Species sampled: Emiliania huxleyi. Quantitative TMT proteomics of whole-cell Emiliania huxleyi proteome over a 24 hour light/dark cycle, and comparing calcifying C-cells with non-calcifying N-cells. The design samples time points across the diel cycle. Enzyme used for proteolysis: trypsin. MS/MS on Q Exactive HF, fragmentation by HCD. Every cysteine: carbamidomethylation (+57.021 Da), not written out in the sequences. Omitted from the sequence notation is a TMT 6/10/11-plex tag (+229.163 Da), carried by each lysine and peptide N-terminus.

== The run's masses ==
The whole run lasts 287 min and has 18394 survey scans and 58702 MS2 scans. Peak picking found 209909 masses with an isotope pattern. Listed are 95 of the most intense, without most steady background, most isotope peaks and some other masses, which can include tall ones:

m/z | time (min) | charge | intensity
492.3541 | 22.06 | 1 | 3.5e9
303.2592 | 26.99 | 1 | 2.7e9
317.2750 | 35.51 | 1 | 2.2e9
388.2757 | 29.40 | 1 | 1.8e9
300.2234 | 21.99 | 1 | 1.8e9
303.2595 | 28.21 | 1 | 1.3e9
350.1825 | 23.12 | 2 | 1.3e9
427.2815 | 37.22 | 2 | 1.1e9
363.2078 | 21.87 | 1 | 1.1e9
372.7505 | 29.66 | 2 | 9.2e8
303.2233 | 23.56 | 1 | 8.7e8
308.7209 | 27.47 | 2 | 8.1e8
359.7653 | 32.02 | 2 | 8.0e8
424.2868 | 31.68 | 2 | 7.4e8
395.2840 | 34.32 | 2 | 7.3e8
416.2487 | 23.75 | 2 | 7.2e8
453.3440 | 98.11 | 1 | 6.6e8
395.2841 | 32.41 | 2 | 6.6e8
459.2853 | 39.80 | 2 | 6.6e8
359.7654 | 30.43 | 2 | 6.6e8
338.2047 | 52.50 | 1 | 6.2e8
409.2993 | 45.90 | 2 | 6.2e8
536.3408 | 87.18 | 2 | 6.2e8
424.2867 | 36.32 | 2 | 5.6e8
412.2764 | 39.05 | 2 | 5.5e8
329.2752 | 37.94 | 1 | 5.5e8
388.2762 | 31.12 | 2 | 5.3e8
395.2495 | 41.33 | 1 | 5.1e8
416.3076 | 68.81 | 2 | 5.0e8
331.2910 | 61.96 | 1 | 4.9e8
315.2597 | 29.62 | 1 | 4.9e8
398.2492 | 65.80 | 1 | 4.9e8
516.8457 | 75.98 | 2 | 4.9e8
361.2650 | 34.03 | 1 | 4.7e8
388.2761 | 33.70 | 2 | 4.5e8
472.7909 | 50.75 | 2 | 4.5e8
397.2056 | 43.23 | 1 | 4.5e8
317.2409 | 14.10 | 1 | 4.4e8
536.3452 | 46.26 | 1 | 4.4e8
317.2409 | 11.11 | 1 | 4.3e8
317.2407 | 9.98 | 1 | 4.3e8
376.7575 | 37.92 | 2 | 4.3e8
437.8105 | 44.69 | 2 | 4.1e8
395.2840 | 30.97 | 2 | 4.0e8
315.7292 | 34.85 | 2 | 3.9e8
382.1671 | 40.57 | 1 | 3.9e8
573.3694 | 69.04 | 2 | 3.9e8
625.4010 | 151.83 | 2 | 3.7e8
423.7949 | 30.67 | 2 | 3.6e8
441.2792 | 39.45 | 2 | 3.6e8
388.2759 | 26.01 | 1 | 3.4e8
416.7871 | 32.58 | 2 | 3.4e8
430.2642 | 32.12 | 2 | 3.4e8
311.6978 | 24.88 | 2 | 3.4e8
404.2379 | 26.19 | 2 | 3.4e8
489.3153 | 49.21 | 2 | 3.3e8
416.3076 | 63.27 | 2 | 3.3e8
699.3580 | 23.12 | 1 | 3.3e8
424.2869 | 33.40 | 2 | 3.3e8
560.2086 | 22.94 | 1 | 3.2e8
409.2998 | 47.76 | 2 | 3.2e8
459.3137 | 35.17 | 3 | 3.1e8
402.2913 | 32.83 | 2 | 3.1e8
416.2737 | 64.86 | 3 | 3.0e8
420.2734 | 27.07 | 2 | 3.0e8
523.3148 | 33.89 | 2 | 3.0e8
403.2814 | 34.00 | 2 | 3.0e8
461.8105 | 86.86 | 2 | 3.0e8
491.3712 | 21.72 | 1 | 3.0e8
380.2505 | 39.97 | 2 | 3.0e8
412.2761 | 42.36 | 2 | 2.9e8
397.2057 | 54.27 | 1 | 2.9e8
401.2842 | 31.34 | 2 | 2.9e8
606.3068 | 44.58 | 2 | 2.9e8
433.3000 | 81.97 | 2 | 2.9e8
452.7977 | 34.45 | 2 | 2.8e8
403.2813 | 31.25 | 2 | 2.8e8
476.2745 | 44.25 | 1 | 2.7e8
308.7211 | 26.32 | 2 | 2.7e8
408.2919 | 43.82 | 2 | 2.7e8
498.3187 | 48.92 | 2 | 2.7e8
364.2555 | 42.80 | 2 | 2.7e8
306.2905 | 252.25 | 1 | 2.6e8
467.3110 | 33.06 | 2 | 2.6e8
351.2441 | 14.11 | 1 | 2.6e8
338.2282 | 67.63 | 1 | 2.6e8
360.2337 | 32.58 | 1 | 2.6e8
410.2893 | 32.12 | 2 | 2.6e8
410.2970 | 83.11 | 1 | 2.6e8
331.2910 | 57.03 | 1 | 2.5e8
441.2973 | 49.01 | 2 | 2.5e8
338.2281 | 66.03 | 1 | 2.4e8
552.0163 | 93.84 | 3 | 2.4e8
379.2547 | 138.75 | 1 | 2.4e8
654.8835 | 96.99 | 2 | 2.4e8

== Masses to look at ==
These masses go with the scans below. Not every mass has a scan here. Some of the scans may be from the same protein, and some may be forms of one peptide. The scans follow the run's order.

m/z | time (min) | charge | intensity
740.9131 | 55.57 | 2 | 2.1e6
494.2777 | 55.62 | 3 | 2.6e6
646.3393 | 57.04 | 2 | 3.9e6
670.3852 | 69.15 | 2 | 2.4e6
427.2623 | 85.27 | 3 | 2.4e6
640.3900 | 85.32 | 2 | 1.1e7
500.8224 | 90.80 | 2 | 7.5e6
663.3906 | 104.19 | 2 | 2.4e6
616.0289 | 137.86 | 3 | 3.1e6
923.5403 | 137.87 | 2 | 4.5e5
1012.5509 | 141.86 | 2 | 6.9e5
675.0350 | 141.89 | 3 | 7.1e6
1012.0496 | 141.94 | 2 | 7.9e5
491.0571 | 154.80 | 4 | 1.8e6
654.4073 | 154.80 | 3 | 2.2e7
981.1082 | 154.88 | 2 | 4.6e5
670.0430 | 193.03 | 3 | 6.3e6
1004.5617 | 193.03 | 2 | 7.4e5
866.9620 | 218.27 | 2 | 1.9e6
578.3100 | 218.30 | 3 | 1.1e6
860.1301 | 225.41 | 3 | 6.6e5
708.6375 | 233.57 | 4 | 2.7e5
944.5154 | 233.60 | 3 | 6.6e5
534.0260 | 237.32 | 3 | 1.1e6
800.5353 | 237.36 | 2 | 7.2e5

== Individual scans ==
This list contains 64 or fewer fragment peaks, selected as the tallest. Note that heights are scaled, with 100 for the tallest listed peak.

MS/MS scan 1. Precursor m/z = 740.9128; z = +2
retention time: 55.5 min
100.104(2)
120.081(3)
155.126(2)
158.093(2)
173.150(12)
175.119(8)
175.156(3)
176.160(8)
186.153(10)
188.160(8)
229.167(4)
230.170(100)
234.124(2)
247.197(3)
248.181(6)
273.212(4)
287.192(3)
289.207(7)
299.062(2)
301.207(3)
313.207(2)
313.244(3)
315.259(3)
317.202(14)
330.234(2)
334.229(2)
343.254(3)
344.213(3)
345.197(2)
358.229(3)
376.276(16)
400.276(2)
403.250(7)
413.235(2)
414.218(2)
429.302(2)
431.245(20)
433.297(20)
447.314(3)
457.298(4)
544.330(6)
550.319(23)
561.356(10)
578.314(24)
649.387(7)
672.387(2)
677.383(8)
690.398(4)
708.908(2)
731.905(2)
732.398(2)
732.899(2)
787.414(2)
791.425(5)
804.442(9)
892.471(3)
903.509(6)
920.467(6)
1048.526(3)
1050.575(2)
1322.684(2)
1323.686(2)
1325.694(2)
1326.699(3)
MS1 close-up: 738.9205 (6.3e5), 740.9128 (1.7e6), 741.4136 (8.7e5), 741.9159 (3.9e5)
Peptide call: SNFVNEQGK
Match confidence: almost certain, 99%
Could also be: none found
Protein: Small ribosomal subunit protein bS18c (rps18, Q4G3D9)
Peak annotations: [(120.081, "immonium F"), (230.170, "intact tag"), (289.207, "a1"), (317.202, "b1"), (376.276, "y1"), (403.250, "a2"), (413.235, "b2-H2O"), (414.218, "b2-NH3"), (431.245, "b2"), (433.297, "y2"), (544.330, "y3-NH3"), (550.319, "a3"), (561.356, "y3"), (578.314, "b3"), (649.387, "a4"), (672.387, "y4-H2O"), (677.383, "b4"), (690.398, "y4"), (731.905, "precursor-H2O²⁺"), (732.398, "precursor-NH3²⁺"), (732.899, "precursor-NH3²⁺ isotope"), (787.414, "y5-NH3"), (791.425, "b5"), (804.442, "y5"), (892.471, "a6"), (903.509, "y6"), (920.467, "b6"), (1048.526, "b7"), (1050.575, "y7")]

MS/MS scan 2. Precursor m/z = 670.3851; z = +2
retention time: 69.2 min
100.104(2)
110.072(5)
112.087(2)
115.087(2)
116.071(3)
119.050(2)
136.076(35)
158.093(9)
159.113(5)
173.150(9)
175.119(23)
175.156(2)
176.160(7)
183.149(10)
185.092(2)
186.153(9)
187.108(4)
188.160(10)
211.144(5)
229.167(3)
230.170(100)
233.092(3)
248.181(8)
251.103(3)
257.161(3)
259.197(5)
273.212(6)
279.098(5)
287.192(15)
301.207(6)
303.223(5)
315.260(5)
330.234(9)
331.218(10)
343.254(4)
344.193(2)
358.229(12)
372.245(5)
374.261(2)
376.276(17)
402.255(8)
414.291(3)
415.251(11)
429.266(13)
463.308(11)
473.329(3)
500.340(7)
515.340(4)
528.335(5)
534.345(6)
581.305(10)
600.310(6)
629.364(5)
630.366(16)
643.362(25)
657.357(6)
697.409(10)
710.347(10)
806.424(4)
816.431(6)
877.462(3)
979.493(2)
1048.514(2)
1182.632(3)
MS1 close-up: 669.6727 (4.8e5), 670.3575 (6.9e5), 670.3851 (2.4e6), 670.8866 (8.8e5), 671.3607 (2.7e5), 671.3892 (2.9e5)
Peptide call: GAGLDYASK
Match confidence: almost certain, 99%
Could also be: none found
Protein: Uncharacterized protein (EMIHUDRAFT_461575, R1E187)
Peak annotations: [(136.076, "immonium Y"), (230.170, "intact tag"), (259.197, "a1"), (287.192, "b1"), (330.234, "a2"), (358.229, "b2"), (376.276, "y1"), (415.251, "b3"), (463.308, "y2"), (500.340, "a4"), (528.335, "b4"), (534.345, "y3"), (643.362, "b5"), (697.409, "y4"), (806.424, "b6"), (877.462, "b7")]
Another precursor seems to contribute: TALDEGYSVR/2 at m/z 670.36, with y1 175.119, b2 402.255, b3 515.340, y5 581.305, b4 630.366, y6 710.347, b6 816.431, b7 979.493

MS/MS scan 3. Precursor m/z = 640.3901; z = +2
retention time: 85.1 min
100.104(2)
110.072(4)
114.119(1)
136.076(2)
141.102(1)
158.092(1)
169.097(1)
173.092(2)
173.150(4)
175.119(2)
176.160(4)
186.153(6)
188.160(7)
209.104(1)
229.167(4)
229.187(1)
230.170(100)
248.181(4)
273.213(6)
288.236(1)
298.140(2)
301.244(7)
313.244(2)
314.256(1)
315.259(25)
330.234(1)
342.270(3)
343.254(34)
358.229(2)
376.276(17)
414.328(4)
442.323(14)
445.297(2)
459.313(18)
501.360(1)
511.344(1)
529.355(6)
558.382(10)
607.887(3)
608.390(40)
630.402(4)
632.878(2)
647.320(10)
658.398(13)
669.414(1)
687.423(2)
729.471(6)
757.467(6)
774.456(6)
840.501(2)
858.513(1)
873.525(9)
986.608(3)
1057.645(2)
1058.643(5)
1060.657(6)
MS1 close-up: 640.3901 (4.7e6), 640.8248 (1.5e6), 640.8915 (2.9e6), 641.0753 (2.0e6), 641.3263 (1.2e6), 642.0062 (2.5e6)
Peptide call: IVSEVM[+15.9949]K
Match confidence: almost certain, 99%
Could also be: none found
Protein: 3-oxoacyl-[acyl-carrier-protein] reductase (EMIHUDRAFT_438770, R1CUW5)
Peak annotations: [(230.170, "intact tag"), (315.259, "a1"), (343.254, "b1"), (376.276, "y1"), (414.328, "a2"), (442.323, "b2"), (459.313, "y2-CH4SO"), (501.360, "a3"), (511.344, "b3-H2O"), (529.355, "b3"), (558.382, "y3-CH4SO"), (608.390, "precursor-CH4SO²⁺"), (630.402, "a4"), (658.398, "b4"), (687.423, "y4-CH4SO"), (729.471, "a5"), (757.467, "b5"), (774.456, "y5-CH4SO"), (840.501, "b6-CH4SO"), (873.525, "y6-CH4SO")]

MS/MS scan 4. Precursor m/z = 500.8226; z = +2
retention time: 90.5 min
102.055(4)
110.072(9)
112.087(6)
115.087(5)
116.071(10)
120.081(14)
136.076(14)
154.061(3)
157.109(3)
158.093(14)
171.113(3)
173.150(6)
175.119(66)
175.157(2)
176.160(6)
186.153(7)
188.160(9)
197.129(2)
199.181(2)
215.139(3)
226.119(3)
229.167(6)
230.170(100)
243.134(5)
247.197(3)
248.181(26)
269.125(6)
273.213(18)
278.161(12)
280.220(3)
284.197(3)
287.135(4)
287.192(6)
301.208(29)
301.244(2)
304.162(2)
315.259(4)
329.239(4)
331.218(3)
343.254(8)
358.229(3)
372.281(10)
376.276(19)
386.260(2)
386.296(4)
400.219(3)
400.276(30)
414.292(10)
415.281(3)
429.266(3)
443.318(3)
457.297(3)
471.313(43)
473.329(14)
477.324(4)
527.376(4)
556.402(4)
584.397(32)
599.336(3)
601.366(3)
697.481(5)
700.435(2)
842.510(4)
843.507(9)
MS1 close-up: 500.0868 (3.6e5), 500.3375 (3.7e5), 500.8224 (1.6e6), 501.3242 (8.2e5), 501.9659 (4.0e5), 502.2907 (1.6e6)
Peptide call: AVALLER
Match confidence: more likely than not, 75%
Could also be: none found
Protein: Uncharacterized protein (EHUX00137_LOCUS38966, A0A7S3WYJ1), if the peptide is right
Peak annotations: [(102.055, "immonium E"), (112.087, "immonium R-NH3"), (157.109, "y1-H2O"), (158.093, "y1-NH3"), (171.113, "int VA"), (175.119, "y1"), (215.139, "int LE-CO"), (230.170, "intact tag"), (243.134, "int LE"), (273.213, "a1"), (284.197, "int VAL"), (287.135, "y2-NH3"), (301.208, "b1"), (304.162, "y2"), (372.281, "a2"), (400.219, "y3-NH3"), (400.276, "b2"), (443.318, "a3"), (471.313, "b3"), (556.402, "a4"), (584.397, "b4"), (601.366, "y5"), (697.481, "b5"), (700.435, "y6")]

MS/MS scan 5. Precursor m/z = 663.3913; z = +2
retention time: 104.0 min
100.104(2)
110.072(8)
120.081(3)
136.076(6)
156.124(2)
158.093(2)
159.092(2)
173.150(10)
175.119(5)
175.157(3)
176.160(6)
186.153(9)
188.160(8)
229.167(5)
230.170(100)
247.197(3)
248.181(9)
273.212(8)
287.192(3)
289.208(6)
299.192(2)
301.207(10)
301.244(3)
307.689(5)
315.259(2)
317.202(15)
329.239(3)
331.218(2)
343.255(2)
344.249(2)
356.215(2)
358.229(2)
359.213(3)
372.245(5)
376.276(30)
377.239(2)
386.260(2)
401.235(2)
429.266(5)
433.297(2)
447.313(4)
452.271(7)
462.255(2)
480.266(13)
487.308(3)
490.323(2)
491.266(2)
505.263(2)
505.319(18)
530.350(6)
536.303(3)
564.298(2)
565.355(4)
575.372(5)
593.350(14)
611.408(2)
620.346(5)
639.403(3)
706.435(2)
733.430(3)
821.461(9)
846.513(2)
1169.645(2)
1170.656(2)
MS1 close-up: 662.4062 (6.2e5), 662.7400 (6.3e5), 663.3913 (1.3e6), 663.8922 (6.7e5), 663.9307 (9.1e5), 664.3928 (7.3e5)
Peptide call: SYLIDEK
Match confidence: almost certain, 99%
Could also be: none found
Protein: Flap endonuclease 1 (EMIHUDRAFT_101628, R1CDV0)
Peak annotations: [(136.076, "immonium Y"), (230.170, "intact tag"), (289.208, "a1"), (317.202, "b1"), (376.276, "y1"), (452.271, "a2"), (462.255, "b2-H2O"), (480.266, "b2"), (487.308, "y2-H2O"), (505.263, "int YLID"), (505.319, "y2"), (565.355, "a3"), (593.350, "b3"), (620.346, "y3"), (706.435, "b4"), (733.430, "y4"), (821.461, "b5"), (846.513, "y5")]

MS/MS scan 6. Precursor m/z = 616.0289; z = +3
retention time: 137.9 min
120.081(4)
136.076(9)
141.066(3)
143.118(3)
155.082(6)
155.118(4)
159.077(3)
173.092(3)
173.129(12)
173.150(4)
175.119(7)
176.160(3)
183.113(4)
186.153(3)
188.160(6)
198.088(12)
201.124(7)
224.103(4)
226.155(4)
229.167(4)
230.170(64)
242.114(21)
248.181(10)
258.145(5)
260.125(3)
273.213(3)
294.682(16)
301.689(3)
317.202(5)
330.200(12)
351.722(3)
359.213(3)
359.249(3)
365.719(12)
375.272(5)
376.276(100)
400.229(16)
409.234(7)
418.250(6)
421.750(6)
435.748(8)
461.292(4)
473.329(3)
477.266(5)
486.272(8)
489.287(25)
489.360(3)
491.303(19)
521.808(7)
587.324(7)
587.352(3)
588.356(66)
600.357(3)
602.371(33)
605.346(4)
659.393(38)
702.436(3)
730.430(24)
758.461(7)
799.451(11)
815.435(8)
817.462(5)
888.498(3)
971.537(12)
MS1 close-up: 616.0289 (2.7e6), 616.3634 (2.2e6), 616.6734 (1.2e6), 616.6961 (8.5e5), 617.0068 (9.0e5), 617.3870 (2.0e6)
Peptide call: STALGASATVGLPDK
Match confidence: almost certain, 99%
Could also be: none found
Protein: Uncharacterized protein (EHUX00137_LOCUS38966, A0A7S3WYJ1)
Peak annotations: [(141.066, "int AS-H2O"), (155.082, "int TA-H2O"), (159.077, "int AS"), (173.092, "int TA"), (173.129, "int TV-CO"), (183.113, "int TV-H2O"), (201.124, "int TV"), (230.170, "intact tag"), (242.114, "int SAT-H2O"), (258.145, "int TVG"), (260.125, "int SAT"), (294.682, "y3²⁺"), (317.202, "b1"), (359.249, "y1-NH3"), (376.276, "y1"), (418.250, "b2"), (461.292, "a3"), (489.287, "b3"), (491.303, "y2"), (588.356, "y3"), (602.371, "b4"), (659.393, "b5"), (702.436, "a6"), (730.430, "b6"), (758.461, "y5"), (799.451, "b7-H2O"), (817.462, "b7"), (888.498, "b8"), (971.537, "b9-H2O")]

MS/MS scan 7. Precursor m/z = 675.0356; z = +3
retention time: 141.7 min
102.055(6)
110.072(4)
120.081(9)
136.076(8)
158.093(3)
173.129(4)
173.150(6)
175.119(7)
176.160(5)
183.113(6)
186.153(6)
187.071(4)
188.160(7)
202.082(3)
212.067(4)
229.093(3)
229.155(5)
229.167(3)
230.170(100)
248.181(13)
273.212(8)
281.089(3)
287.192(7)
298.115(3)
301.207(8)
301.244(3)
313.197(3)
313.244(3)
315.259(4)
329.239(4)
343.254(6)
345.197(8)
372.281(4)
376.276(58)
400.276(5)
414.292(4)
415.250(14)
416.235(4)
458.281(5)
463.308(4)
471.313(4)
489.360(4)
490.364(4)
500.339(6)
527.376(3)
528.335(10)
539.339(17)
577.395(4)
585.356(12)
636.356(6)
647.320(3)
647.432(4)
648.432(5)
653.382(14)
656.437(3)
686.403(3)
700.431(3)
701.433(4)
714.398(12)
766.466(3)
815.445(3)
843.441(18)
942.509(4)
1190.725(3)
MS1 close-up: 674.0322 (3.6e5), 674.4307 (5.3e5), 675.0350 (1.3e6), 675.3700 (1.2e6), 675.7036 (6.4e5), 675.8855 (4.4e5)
Peptide call: ANLGEEVNNSLNYK
Match confidence: almost certain, 99%
Could also be: none found
Protein: Small ribosomal subunit protein bS18c (rps18, Q4G3D9)
Peak annotations: [(102.055, "immonium E"), (136.076, "immonium Y"), (230.170, "intact tag"), (273.212, "a1"), (301.207, "b1"), (376.276, "y1"), (415.250, "b2"), (500.339, "a3"), (528.335, "b3"), (539.339, "y2"), (585.356, "b4"), (636.356, "y3-NH3"), (653.382, "y3"), (686.403, "a5"), (714.398, "b5"), (766.466, "y4"), (815.445, "a6"), (843.441, "b6"), (942.509, "b7")]

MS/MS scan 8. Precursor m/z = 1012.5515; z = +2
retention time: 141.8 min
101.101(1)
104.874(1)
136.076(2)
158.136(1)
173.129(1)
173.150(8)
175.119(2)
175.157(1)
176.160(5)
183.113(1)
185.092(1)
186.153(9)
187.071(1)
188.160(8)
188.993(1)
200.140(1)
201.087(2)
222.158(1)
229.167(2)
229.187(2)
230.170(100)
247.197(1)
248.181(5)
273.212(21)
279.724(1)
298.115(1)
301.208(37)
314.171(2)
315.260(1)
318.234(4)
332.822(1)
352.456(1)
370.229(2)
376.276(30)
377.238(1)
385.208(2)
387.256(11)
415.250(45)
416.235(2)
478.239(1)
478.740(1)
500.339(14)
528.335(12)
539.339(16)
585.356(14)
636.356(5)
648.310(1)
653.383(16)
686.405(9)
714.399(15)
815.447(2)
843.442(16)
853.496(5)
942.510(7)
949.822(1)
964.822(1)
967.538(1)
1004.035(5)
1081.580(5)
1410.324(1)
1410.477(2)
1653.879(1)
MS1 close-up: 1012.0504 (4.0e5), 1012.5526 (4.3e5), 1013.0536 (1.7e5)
Peptide call: ANLGEEVNNSLNYK at M+1
Match confidence: almost certain, 99%
Could also be: none found
Protein: Small ribosomal subunit protein bS18c (rps18, Q4G3D9)
Peak annotations: [(136.076, "immonium Y"), (187.071, "int GE"), (230.170, "intact tag"), (273.212, "a1"), (301.208, "b1"), (376.276, "y1"), (387.256, "a2"), (415.250, "b2"), (500.339, "a3"), (528.335, "b3"), (539.339, "y2"), (585.356, "b4"), (636.356, "y3-NH3"), (653.383, "y3"), (686.405, "a5"), (714.399, "b5"), (815.447, "a6"), (843.442, "b6"), (853.496, "y5"), (942.510, "b7"), (967.538, "y6"), (1081.580, "y7")]

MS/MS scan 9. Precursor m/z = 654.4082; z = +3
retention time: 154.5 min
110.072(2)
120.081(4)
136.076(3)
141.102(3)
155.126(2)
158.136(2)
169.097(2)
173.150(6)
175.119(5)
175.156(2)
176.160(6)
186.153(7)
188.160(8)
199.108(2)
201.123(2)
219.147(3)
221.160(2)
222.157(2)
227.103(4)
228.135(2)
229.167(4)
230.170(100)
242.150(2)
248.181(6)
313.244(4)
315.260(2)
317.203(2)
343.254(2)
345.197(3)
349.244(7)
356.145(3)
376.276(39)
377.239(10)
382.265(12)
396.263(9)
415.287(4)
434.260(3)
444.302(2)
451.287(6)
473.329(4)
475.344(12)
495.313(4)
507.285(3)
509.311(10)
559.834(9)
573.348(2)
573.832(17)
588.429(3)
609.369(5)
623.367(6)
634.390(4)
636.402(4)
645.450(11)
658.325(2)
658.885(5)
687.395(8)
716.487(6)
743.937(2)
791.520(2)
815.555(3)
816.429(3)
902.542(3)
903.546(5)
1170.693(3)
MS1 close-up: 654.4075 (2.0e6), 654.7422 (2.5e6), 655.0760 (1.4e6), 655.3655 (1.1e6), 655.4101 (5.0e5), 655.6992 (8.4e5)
Peptide call: FGKPEEVAGLVK
Match confidence: almost certain, 99%
Could also be: none found
Protein: 3-oxoacyl-[acyl-carrier-protein] reductase (EMIHUDRAFT_438770, R1CUW5)
Peak annotations: [(120.081, "immonium F"), (228.135, "int VAG"), (230.170, "intact tag"), (242.150, "int AGL"), (349.244, "a1"), (356.145, "int PEE"), (376.276, "y1"), (377.239, "b1"), (396.263, "b3²⁺"), (434.260, "b2"), (475.344, "y2"), (509.311, "b5²⁺"), (573.832, "b6²⁺"), (588.429, "y3"), (623.367, "b7²⁺"), (645.450, "y4"), (658.885, "b8²⁺"), (687.395, "b9²⁺"), (716.487, "y5"), (743.937, "b10²⁺"), (791.520, "b3"), (815.555, "y6"), (1170.693, "y9")]

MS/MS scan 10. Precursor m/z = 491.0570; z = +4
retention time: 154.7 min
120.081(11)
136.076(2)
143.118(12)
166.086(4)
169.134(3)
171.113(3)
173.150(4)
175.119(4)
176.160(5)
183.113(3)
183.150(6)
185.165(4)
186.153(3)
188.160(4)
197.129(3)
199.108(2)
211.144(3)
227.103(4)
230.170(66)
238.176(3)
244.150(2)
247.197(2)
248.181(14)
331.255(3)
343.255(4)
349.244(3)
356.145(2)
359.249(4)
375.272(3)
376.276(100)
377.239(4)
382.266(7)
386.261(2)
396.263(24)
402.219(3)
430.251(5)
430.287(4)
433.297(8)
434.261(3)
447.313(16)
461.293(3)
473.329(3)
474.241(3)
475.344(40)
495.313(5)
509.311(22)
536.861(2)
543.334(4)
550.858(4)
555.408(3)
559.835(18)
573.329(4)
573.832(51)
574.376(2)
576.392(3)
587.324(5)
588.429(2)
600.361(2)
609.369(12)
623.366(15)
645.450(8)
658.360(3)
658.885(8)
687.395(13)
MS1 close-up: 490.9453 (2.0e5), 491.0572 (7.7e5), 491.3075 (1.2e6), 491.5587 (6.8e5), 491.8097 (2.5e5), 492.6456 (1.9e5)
Same neutral mass as scan 9, in a different charge state and at about the same time. The peaks in common include that scan's b6²⁺, b7²⁺, b8²⁺, b9²⁺, y1, y2, y3 and y4.
Peptide call: FGKPEEVAGLVK
Match confidence: almost certain, 99%
Could also be: none found
Protein: 3-oxoacyl-[acyl-carrier-protein] reductase (EMIHUDRAFT_438770, R1CUW5)
Peak annotations: [(120.081, "immonium F"), (143.118, "int VA-CO"), (171.113, "int VA"), (199.108, "int PE-CO"), (227.103, "int PE"), (230.170, "intact tag"), (238.176, "y2²⁺"), (349.244, "a1"), (356.145, "int PEE"), (359.249, "y1-NH3"), (376.276, "y1"), (377.239, "b1"), (396.263, "b3²⁺"), (434.261, "b2"), (475.344, "y2"), (509.311, "b5²⁺"), (573.832, "b6²⁺"), (588.429, "y3"), (623.366, "b7²⁺"), (645.450, "y4"), (658.885, "b8²⁺"), (687.395, "b9²⁺")]

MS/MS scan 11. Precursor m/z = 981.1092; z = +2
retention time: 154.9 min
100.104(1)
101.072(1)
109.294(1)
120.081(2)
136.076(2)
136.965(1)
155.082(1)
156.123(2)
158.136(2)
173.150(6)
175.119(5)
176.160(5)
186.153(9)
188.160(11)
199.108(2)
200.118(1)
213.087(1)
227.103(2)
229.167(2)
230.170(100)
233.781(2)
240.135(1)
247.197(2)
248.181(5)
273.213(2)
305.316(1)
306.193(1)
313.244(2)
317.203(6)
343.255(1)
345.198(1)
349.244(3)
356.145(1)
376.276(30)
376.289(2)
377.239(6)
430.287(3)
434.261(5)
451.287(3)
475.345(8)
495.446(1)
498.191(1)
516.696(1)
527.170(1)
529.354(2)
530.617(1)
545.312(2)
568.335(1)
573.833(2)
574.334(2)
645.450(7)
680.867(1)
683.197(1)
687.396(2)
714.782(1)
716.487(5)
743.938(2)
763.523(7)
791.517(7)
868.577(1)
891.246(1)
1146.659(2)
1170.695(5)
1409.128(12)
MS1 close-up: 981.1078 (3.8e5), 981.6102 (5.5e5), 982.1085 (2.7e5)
Same neutral mass as scan 9, at another charge and at about the same time. Recurring here: that scan's b6²⁺, b9²⁺, b10²⁺, y1, y2, y4, y5 and y9.
Peptide call: FGKPEEVAGLVK
Match confidence: almost certain, 99%
Could also be: none found
Protein: 3-oxoacyl-[acyl-carrier-protein] reductase (EMIHUDRAFT_438770, R1CUW5)
Peak annotations: [(120.081, "immonium F"), (230.170, "intact tag"), (349.244, "a1"), (356.145, "int PEE"), (376.276, "y1"), (377.239, "b1"), (434.261, "b2"), (475.345, "y2"), (573.833, "b6²⁺"), (645.450, "y4"), (687.396, "b9²⁺"), (716.487, "y5"), (743.938, "b10²⁺"), (763.523, "a3"), (791.517, "b3"), (1146.659, "b6"), (1170.695, "y9")]

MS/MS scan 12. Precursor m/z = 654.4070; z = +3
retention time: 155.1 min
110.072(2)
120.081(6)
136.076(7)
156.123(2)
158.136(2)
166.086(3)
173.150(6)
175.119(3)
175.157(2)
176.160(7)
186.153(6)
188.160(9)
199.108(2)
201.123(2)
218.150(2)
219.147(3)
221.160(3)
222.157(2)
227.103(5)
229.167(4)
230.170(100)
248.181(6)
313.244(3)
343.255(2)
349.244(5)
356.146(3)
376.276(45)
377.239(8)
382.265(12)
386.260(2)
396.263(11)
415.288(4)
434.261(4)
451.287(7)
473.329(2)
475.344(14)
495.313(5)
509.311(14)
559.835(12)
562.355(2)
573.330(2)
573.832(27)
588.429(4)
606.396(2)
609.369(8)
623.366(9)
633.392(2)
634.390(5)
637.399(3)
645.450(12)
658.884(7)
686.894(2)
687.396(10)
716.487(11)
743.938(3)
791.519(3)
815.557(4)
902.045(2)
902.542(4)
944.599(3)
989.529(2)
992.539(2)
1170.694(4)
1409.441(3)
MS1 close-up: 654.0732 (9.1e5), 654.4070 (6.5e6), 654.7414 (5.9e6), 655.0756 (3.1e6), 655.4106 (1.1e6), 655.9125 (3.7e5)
The same neutral mass as scan 10, at another charge and at about the same time. The peaks in common include that scan's b6²⁺, b7²⁺, b8²⁺, b9²⁺, y1, y2, y3 and y4.
Peptide call: FGKPEEVAGLVK
Match confidence: almost certain, 99%
Could also be: none found
Protein: 3-oxoacyl-[acyl-carrier-protein] reductase (EMIHUDRAFT_438770, R1CUW5)
Peak annotations: [(120.081, "immonium F"), (199.108, "int PE-CO"), (227.103, "int PE"), (230.170, "intact tag"), (349.244, "a1"), (356.146, "int PEE"), (376.276, "y1"), (377.239, "b1"), (396.263, "b3²⁺"), (415.288, "int GK"), (434.261, "b2"), (475.344, "y2"), (509.311, "b5²⁺"), (573.832, "b6²⁺"), (588.429, "y3"), (623.366, "b7²⁺"), (645.450, "y4"), (658.884, "b8²⁺"), (687.396, "b9²⁺"), (716.487, "y5"), (743.938, "b10²⁺"), (791.519, "b3"), (815.557, "y6"), (944.599, "y7"), (1170.694, "y9")]

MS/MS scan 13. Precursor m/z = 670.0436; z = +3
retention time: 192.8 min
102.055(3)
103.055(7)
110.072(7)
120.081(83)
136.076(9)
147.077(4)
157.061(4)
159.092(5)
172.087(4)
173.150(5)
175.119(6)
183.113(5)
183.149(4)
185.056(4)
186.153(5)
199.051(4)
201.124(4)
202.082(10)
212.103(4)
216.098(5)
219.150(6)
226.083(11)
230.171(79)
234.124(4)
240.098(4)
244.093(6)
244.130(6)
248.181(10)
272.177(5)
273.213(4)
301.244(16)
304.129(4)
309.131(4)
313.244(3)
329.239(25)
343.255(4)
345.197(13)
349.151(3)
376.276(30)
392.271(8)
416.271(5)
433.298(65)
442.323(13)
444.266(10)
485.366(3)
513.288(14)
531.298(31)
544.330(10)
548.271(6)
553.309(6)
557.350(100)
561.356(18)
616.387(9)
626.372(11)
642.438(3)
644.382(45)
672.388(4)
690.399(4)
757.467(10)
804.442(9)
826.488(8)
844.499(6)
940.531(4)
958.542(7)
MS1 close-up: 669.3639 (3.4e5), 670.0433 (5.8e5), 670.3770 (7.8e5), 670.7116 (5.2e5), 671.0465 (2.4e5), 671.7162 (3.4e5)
Against scan 1, the neutral mass is about 527.30 Da heavier. Recurring here: that scan's y1, y2, y3, y4 and y5. Moved by the same mass: scan 1's b1 to 844.499 (b6 here), b2 to 958.542 (b7 here).
Peptide call: DVSILSNFVNEQGK
Match confidence: almost certain, 99%
Could also be: none found
Protein: Small ribosomal subunit protein bS18c (rps18, Q4G3D9)
Peak annotations: [(102.055, "immonium E"), (120.081, "immonium F"), (183.113, "int SI-H2O"), (201.124, "int SI"), (202.082, "int SN"), (216.098, "int NE-CO"), (226.083, "int NE-H2O"), (230.171, "intact tag"), (244.093, "int NE"), (345.197, "b1"), (349.151, "int SNF"), (376.276, "y1"), (416.271, "a2"), (433.298, "y2"), (444.266, "b2"), (513.288, "b3-H2O"), (531.298, "b3"), (544.330, "y3-NH3"), (561.356, "y3"), (616.387, "a4"), (626.372, "b4-H2O"), (644.382, "b4"), (672.388, "y4-H2O"), (690.399, "y4"), (757.467, "b5"), (804.442, "y5"), (826.488, "b6-H2O"), (844.499, "b6"), (940.531, "b7-H2O"), (958.542, "b7")]

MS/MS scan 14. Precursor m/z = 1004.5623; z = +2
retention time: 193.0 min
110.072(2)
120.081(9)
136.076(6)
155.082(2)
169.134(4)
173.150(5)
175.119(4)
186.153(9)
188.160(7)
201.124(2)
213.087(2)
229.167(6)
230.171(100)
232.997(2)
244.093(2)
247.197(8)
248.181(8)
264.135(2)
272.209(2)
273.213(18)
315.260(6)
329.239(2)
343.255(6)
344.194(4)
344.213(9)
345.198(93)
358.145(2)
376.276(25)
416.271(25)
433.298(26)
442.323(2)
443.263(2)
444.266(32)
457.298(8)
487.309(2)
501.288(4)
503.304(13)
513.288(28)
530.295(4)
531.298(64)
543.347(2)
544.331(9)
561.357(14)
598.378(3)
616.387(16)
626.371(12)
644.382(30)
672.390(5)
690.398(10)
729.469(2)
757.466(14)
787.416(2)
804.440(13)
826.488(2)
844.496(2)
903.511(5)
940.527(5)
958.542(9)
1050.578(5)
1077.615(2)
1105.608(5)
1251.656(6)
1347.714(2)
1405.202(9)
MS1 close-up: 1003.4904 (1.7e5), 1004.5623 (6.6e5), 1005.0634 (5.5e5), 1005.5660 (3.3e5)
Same neutral mass as scan 13, at another charge and at about the same time. The peaks in common include scan 13's b5, b6, b7, y1, y2, y3, y4 and y5.
Peptide call: DVSILSNFVNEQGK
Match confidence: almost certain, 99%
Could also be: none found
Protein: Small ribosomal subunit protein bS18c (rps18, Q4G3D9)
Peak annotations: [(120.081, "immonium F"), (201.124, "int SI"), (230.171, "intact tag"), (244.093, "int NE"), (345.198, "b1"), (376.276, "y1"), (416.271, "a2"), (433.298, "y2"), (444.266, "b2"), (503.304, "a3"), (513.288, "b3-H2O"), (531.298, "b3"), (543.347, "y3-H2O"), (544.331, "y3-NH3"), (561.357, "y3"), (616.387, "a4"), (626.371, "b4-H2O"), (644.382, "b4"), (672.390, "y4-H2O"), (690.398, "y4"), (729.469, "a5"), (757.466, "b5"), (787.416, "y5-NH3"), (804.440, "y5"), (826.488, "b6-H2O"), (844.496, "b6"), (903.511, "y6"), (940.527, "b7-H2O"), (958.542, "b7"), (1050.578, "y7"), (1077.615, "a8"), (1105.608, "b8"), (1251.656, "y9"), (1347.714, "y10-NH3")]

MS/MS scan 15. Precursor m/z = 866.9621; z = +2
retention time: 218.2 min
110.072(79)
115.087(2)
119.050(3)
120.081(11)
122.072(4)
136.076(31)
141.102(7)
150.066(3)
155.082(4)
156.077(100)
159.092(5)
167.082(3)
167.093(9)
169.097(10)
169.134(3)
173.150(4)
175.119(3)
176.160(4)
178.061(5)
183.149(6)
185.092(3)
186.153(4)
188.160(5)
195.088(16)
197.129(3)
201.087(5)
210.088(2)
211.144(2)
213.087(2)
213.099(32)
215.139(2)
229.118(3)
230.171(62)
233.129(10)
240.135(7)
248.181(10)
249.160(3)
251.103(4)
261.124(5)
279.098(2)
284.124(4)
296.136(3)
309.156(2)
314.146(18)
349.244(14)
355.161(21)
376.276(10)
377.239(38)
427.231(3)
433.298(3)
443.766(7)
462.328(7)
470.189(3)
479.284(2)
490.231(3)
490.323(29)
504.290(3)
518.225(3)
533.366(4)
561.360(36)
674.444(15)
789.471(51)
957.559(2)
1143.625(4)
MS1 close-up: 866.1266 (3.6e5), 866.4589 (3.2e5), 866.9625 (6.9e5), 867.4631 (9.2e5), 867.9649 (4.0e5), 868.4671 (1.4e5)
Peptide call: FLALDPAADYITGH
Match confidence: almost certain, 99%
Could also be: none found
Protein: 3-oxoacyl-[acyl-carrier-protein] reductase (EMIHUDRAFT_438770, R1CUW5)
Peak annotations: [(110.072, "immonium H"), (120.081, "immonium F"), (136.076, "immonium Y"), (141.102, "int PA-CO"), (156.077, "y1"), (169.097, "int PA"), (185.092, "int DP-CO"), (195.088, "y2-H2O"), (197.129, "int IT-H2O"), (213.087, "int DP"), (213.099, "y2"), (215.139, "int IT"), (229.118, "int LD"), (230.171, "intact tag"), (240.135, "int PAA"), (251.103, "int DY-CO"), (279.098, "int DY"), (284.124, "int DPA"), (296.136, "y3-H2O"), (314.146, "y3"), (349.244, "a1"), (355.161, "int DPAA"), (377.239, "b1"), (427.231, "y4"), (462.328, "a2"), (490.323, "b2"), (518.225, "int PAADY"), (533.366, "a3"), (561.360, "b3"), (674.444, "b4"), (789.471, "b5"), (957.559, "b7"), (1143.625, "b9")]

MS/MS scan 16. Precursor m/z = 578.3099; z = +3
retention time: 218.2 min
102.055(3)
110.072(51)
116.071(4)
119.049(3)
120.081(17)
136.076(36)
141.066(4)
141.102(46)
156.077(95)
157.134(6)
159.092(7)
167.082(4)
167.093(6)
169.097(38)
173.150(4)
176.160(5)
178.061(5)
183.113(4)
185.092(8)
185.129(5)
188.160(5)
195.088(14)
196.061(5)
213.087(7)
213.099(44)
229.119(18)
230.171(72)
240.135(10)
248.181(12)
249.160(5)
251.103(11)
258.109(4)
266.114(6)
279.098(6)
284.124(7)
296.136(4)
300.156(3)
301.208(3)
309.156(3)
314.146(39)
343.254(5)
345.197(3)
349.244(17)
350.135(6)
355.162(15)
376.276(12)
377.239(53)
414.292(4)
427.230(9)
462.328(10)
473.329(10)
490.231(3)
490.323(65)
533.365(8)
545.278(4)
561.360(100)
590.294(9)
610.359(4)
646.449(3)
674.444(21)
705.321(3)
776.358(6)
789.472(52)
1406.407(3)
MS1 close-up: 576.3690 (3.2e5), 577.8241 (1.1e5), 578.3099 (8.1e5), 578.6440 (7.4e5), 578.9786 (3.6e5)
The same neutral mass as scan 15, at another charge and at about the same time. Recurring here: that scan's b2, b3, b4, b5, y1, y2, y3 and y4.
Peptide call: FLALDPAADYITGH
Match confidence: almost certain, 99%
Could also be: none found
Protein: 3-oxoacyl-[acyl-carrier-protein] reductase (EMIHUDRAFT_438770, R1CUW5)
Peak annotations: [(110.072, "immonium H"), (120.081, "immonium F"), (136.076, "immonium Y"), (141.102, "int PA-CO"), (156.077, "y1"), (157.134, "int LA-CO"), (169.097, "int PA"), (185.092, "int DP-CO"), (185.129, "int LA"), (195.088, "y2-H2O"), (213.087, "int DP"), (213.099, "y2"), (229.119, "int LD"), (230.171, "intact tag"), (240.135, "int PAA"), (251.103, "int DY-CO"), (258.109, "int AAD"), (279.098, "int DY"), (284.124, "int DPA"), (296.136, "y3-H2O"), (300.156, "int ALD"), (314.146, "y3"), (349.244, "a1"), (350.135, "int ADY"), (355.162, "int DPAA"), (377.239, "b1"), (427.230, "y4"), (462.328, "a2"), (490.323, "b2"), (533.365, "a3"), (561.360, "b3"), (590.294, "y5"), (646.449, "a4"), (674.444, "b4"), (705.321, "y6"), (776.358, "y7"), (789.472, "b5")]

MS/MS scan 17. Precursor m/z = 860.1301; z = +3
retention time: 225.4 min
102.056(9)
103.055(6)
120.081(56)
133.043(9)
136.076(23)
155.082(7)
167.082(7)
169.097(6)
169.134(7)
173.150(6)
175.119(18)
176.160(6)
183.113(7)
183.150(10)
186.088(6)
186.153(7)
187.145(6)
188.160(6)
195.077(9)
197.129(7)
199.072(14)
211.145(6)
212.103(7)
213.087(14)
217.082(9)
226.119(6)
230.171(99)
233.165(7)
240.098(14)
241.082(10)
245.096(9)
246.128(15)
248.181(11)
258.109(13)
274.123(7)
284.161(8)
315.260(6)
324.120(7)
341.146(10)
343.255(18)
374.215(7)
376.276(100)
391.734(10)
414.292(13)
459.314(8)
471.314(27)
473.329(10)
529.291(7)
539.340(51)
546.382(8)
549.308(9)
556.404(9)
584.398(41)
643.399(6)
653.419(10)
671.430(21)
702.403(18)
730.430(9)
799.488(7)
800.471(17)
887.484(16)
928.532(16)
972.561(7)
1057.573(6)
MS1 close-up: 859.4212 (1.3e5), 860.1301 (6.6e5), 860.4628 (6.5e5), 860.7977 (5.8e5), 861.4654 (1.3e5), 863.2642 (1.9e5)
Peptide call: LAGLSEQETLCLFGQYYK
Match confidence: almost certain, 99%
Could also be: none found
Protein: Uncharacterized protein (EHUX00137_LOCUS38966, A0A7S3WYJ1)
Peak annotations: [(102.056, "immonium E"), (120.081, "immonium F"), (133.043, "immonium C(cam)"), (136.076, "immonium Y"), (186.088, "int GQ"), (199.072, "int SE-H2O"), (217.082, "int SE"), (230.171, "intact tag"), (240.098, "int EQ-H2O"), (246.128, "int LC-CO"), (258.109, "int EQ"), (274.123, "int LC"), (315.260, "a1"), (343.255, "b1"), (376.276, "y1"), (414.292, "b2"), (471.314, "b3"), (539.340, "y2"), (556.404, "a4"), (584.398, "b4"), (653.419, "b5-H2O"), (671.430, "b5"), (702.403, "y3"), (800.471, "b6"), (887.484, "y5"), (928.532, "b7"), (1057.573, "b8")]

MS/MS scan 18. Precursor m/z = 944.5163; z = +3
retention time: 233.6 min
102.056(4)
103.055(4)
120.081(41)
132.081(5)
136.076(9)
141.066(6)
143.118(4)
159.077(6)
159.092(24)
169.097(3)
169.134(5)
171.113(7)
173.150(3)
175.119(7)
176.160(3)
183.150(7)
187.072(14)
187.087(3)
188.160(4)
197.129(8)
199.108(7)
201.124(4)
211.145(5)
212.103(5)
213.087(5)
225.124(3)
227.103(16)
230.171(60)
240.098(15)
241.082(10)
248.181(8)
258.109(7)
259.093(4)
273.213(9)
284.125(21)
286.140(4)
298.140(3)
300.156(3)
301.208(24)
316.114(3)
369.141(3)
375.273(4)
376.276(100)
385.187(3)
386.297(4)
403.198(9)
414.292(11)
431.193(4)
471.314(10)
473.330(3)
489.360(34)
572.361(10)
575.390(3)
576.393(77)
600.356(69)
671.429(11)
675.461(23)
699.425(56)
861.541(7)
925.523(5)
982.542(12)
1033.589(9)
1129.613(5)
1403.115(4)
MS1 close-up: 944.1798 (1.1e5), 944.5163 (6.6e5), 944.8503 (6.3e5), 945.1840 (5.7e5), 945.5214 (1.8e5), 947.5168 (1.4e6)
Peptide call: AIGEVPEGFLGEEQLGDWVSLK
Match confidence: almost certain, 99%
Could also be: none found
Protein: Uncharacterized protein (EHUX00137_LOCUS38966, A0A7S3WYJ1)
Peak annotations: [(102.056, "immonium E"), (120.081, "immonium F"), (143.118, "int IG-CO"), (159.077, "int GE-CO"), (159.092, "immonium W"), (169.134, "int VP-CO"), (171.113, "int IG"), (187.072, "int GE"), (197.129, "int VP"), (199.108, "int PE-CO"), (201.124, "int SL"), (227.103, "int PE"), (230.171, "intact tag"), (240.098, "int EQ-H2O"), (241.082, "int EE-H2O"), (258.109, "int EQ"), (259.093, "int EE"), (273.213, "a1"), (284.125, "int PEG"), (286.140, "int GEV"), (300.156, "int IGE"), (301.208, "b1"), (316.114, "int GEE"), (376.276, "y1"), (386.297, "a2"), (414.292, "b2"), (431.193, "int PEGF"), (471.314, "b3"), (489.360, "y2"), (572.361, "a4"), (576.393, "y3"), (600.356, "b4"), (671.429, "a5"), (675.461, "y4"), (699.425, "b5"), (861.541, "y5"), (925.523, "b7"), (982.542, "b8"), (1033.589, "y7"), (1129.613, "b9")]

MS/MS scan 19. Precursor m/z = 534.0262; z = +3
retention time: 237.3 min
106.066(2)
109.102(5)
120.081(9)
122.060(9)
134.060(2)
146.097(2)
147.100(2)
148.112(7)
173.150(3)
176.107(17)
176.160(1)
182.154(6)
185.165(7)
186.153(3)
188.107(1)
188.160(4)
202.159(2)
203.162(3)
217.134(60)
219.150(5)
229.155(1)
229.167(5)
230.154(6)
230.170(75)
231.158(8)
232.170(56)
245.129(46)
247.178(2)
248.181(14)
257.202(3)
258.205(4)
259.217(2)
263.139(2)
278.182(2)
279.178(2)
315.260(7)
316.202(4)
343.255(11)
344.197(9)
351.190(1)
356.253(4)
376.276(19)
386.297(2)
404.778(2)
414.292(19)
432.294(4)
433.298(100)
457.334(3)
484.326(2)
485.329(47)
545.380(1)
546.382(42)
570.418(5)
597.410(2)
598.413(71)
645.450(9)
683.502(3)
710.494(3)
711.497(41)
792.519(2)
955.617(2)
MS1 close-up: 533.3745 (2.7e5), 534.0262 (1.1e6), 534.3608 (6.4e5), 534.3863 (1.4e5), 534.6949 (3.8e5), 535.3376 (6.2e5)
Peptide call: IAALLPFVIGK
Match confidence: almost certain, 99%
Could also be: none found
Protein: Small ribosomal subunit protein bS18c (rps18, Q4G3D9)
Peak annotations: [(120.081, "immonium F"), (217.134, "int PF-CO"), (230.170, "intact tag"), (245.129, "int PF"), (315.260, "a1"), (343.255, "b1"), (344.197, "int PFV"), (376.276, "y1"), (386.297, "a2"), (414.292, "b2"), (433.298, "y2"), (457.334, "a3"), (485.329, "b3"), (546.382, "y3"), (570.418, "a4"), (598.413, "b4"), (645.450, "y4"), (683.502, "a5"), (711.497, "b5"), (792.519, "y5"), (955.617, "b7")]

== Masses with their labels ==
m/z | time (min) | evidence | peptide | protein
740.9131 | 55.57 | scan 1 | SNFVNEQGK | rps18
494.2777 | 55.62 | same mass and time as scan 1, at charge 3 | SNFVNEQGK | rps18
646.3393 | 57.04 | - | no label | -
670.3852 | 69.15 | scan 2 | GAGLDYASK | Uncharacterized protein (R1E187)
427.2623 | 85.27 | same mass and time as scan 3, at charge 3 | IVSEVM[+15.9949]K | 3-oxoacyl-[acyl-carrier-protein] reductase (R1CUW5)
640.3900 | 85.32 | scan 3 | IVSEVM[+15.9949]K | 3-oxoacyl-[acyl-carrier-protein] reductase (R1CUW5)
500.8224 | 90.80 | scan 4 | AVALLER (uncertain) | Uncharacterized protein (A0A7S3WYJ1), if the peptide is right
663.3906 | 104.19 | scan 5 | SYLIDEK | Flap endonuclease 1 (R1CDV0)
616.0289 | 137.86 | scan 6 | STALGASATVGLPDK | Uncharacterized protein (A0A7S3WYJ1)
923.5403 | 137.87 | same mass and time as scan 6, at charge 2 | STALGASATVGLPDK | Uncharacterized protein (A0A7S3WYJ1)
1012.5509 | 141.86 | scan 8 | ANLGEEVNNSLNYK at M+1 | rps18
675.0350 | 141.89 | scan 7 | ANLGEEVNNSLNYK | rps18
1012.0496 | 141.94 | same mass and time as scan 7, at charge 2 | ANLGEEVNNSLNYK | rps18
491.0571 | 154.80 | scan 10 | FGKPEEVAGLVK | 3-oxoacyl-[acyl-carrier-protein] reductase (R1CUW5)
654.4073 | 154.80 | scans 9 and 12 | FGKPEEVAGLVK | 3-oxoacyl-[acyl-carrier-protein] reductase (R1CUW5)
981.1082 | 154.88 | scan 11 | FGKPEEVAGLVK | 3-oxoacyl-[acyl-carrier-protein] reductase (R1CUW5)
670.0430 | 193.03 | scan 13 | DVSILSNFVNEQGK | rps18
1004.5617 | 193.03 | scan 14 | DVSILSNFVNEQGK | rps18
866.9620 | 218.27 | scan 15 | FLALDPAADYITGH | 3-oxoacyl-[acyl-carrier-protein] reductase (R1CUW5)
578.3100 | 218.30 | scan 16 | FLALDPAADYITGH | 3-oxoacyl-[acyl-carrier-protein] reductase (R1CUW5)
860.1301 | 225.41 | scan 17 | LAGLSEQETLCLFGQYYK | Uncharacterized protein (A0A7S3WYJ1)
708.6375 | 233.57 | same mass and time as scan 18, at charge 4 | AIGEVPEGFLGEEQLGDWVSLK | Uncharacterized protein (A0A7S3WYJ1)
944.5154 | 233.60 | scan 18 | AIGEVPEGFLGEEQLGDWVSLK | Uncharacterized protein (A0A7S3WYJ1)
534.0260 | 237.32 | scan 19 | IAALLPFVIGK | rps18
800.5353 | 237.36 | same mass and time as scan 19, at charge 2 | IAALLPFVIGK | rps18

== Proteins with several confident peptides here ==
- Scans 1, 7, 8, 13, 14 and 19: 4 peptides of Small ribosomal subunit protein bS18c (rps18, Q4G3D9). These scans cover residues 8-35 and 61-71 of its 72 residues.
- Scans 3, 9, 10, 11, 12, 15 and 16: 3 peptides of 3-oxoacyl-[acyl-carrier-protein] reductase (EMIHUDRAFT_438770, R1CUW5). These scans cover residues 239-245 and 252-277 of its 290 residues.
- Scans 6, 17 and 18: 3 peptides of Uncharacterized protein (EHUX00137_LOCUS38966, A0A7S3WYJ1). These scans cover residues 33-54, 56-70 and 129-146 of its 220 residues. Scan 4 may belong here too.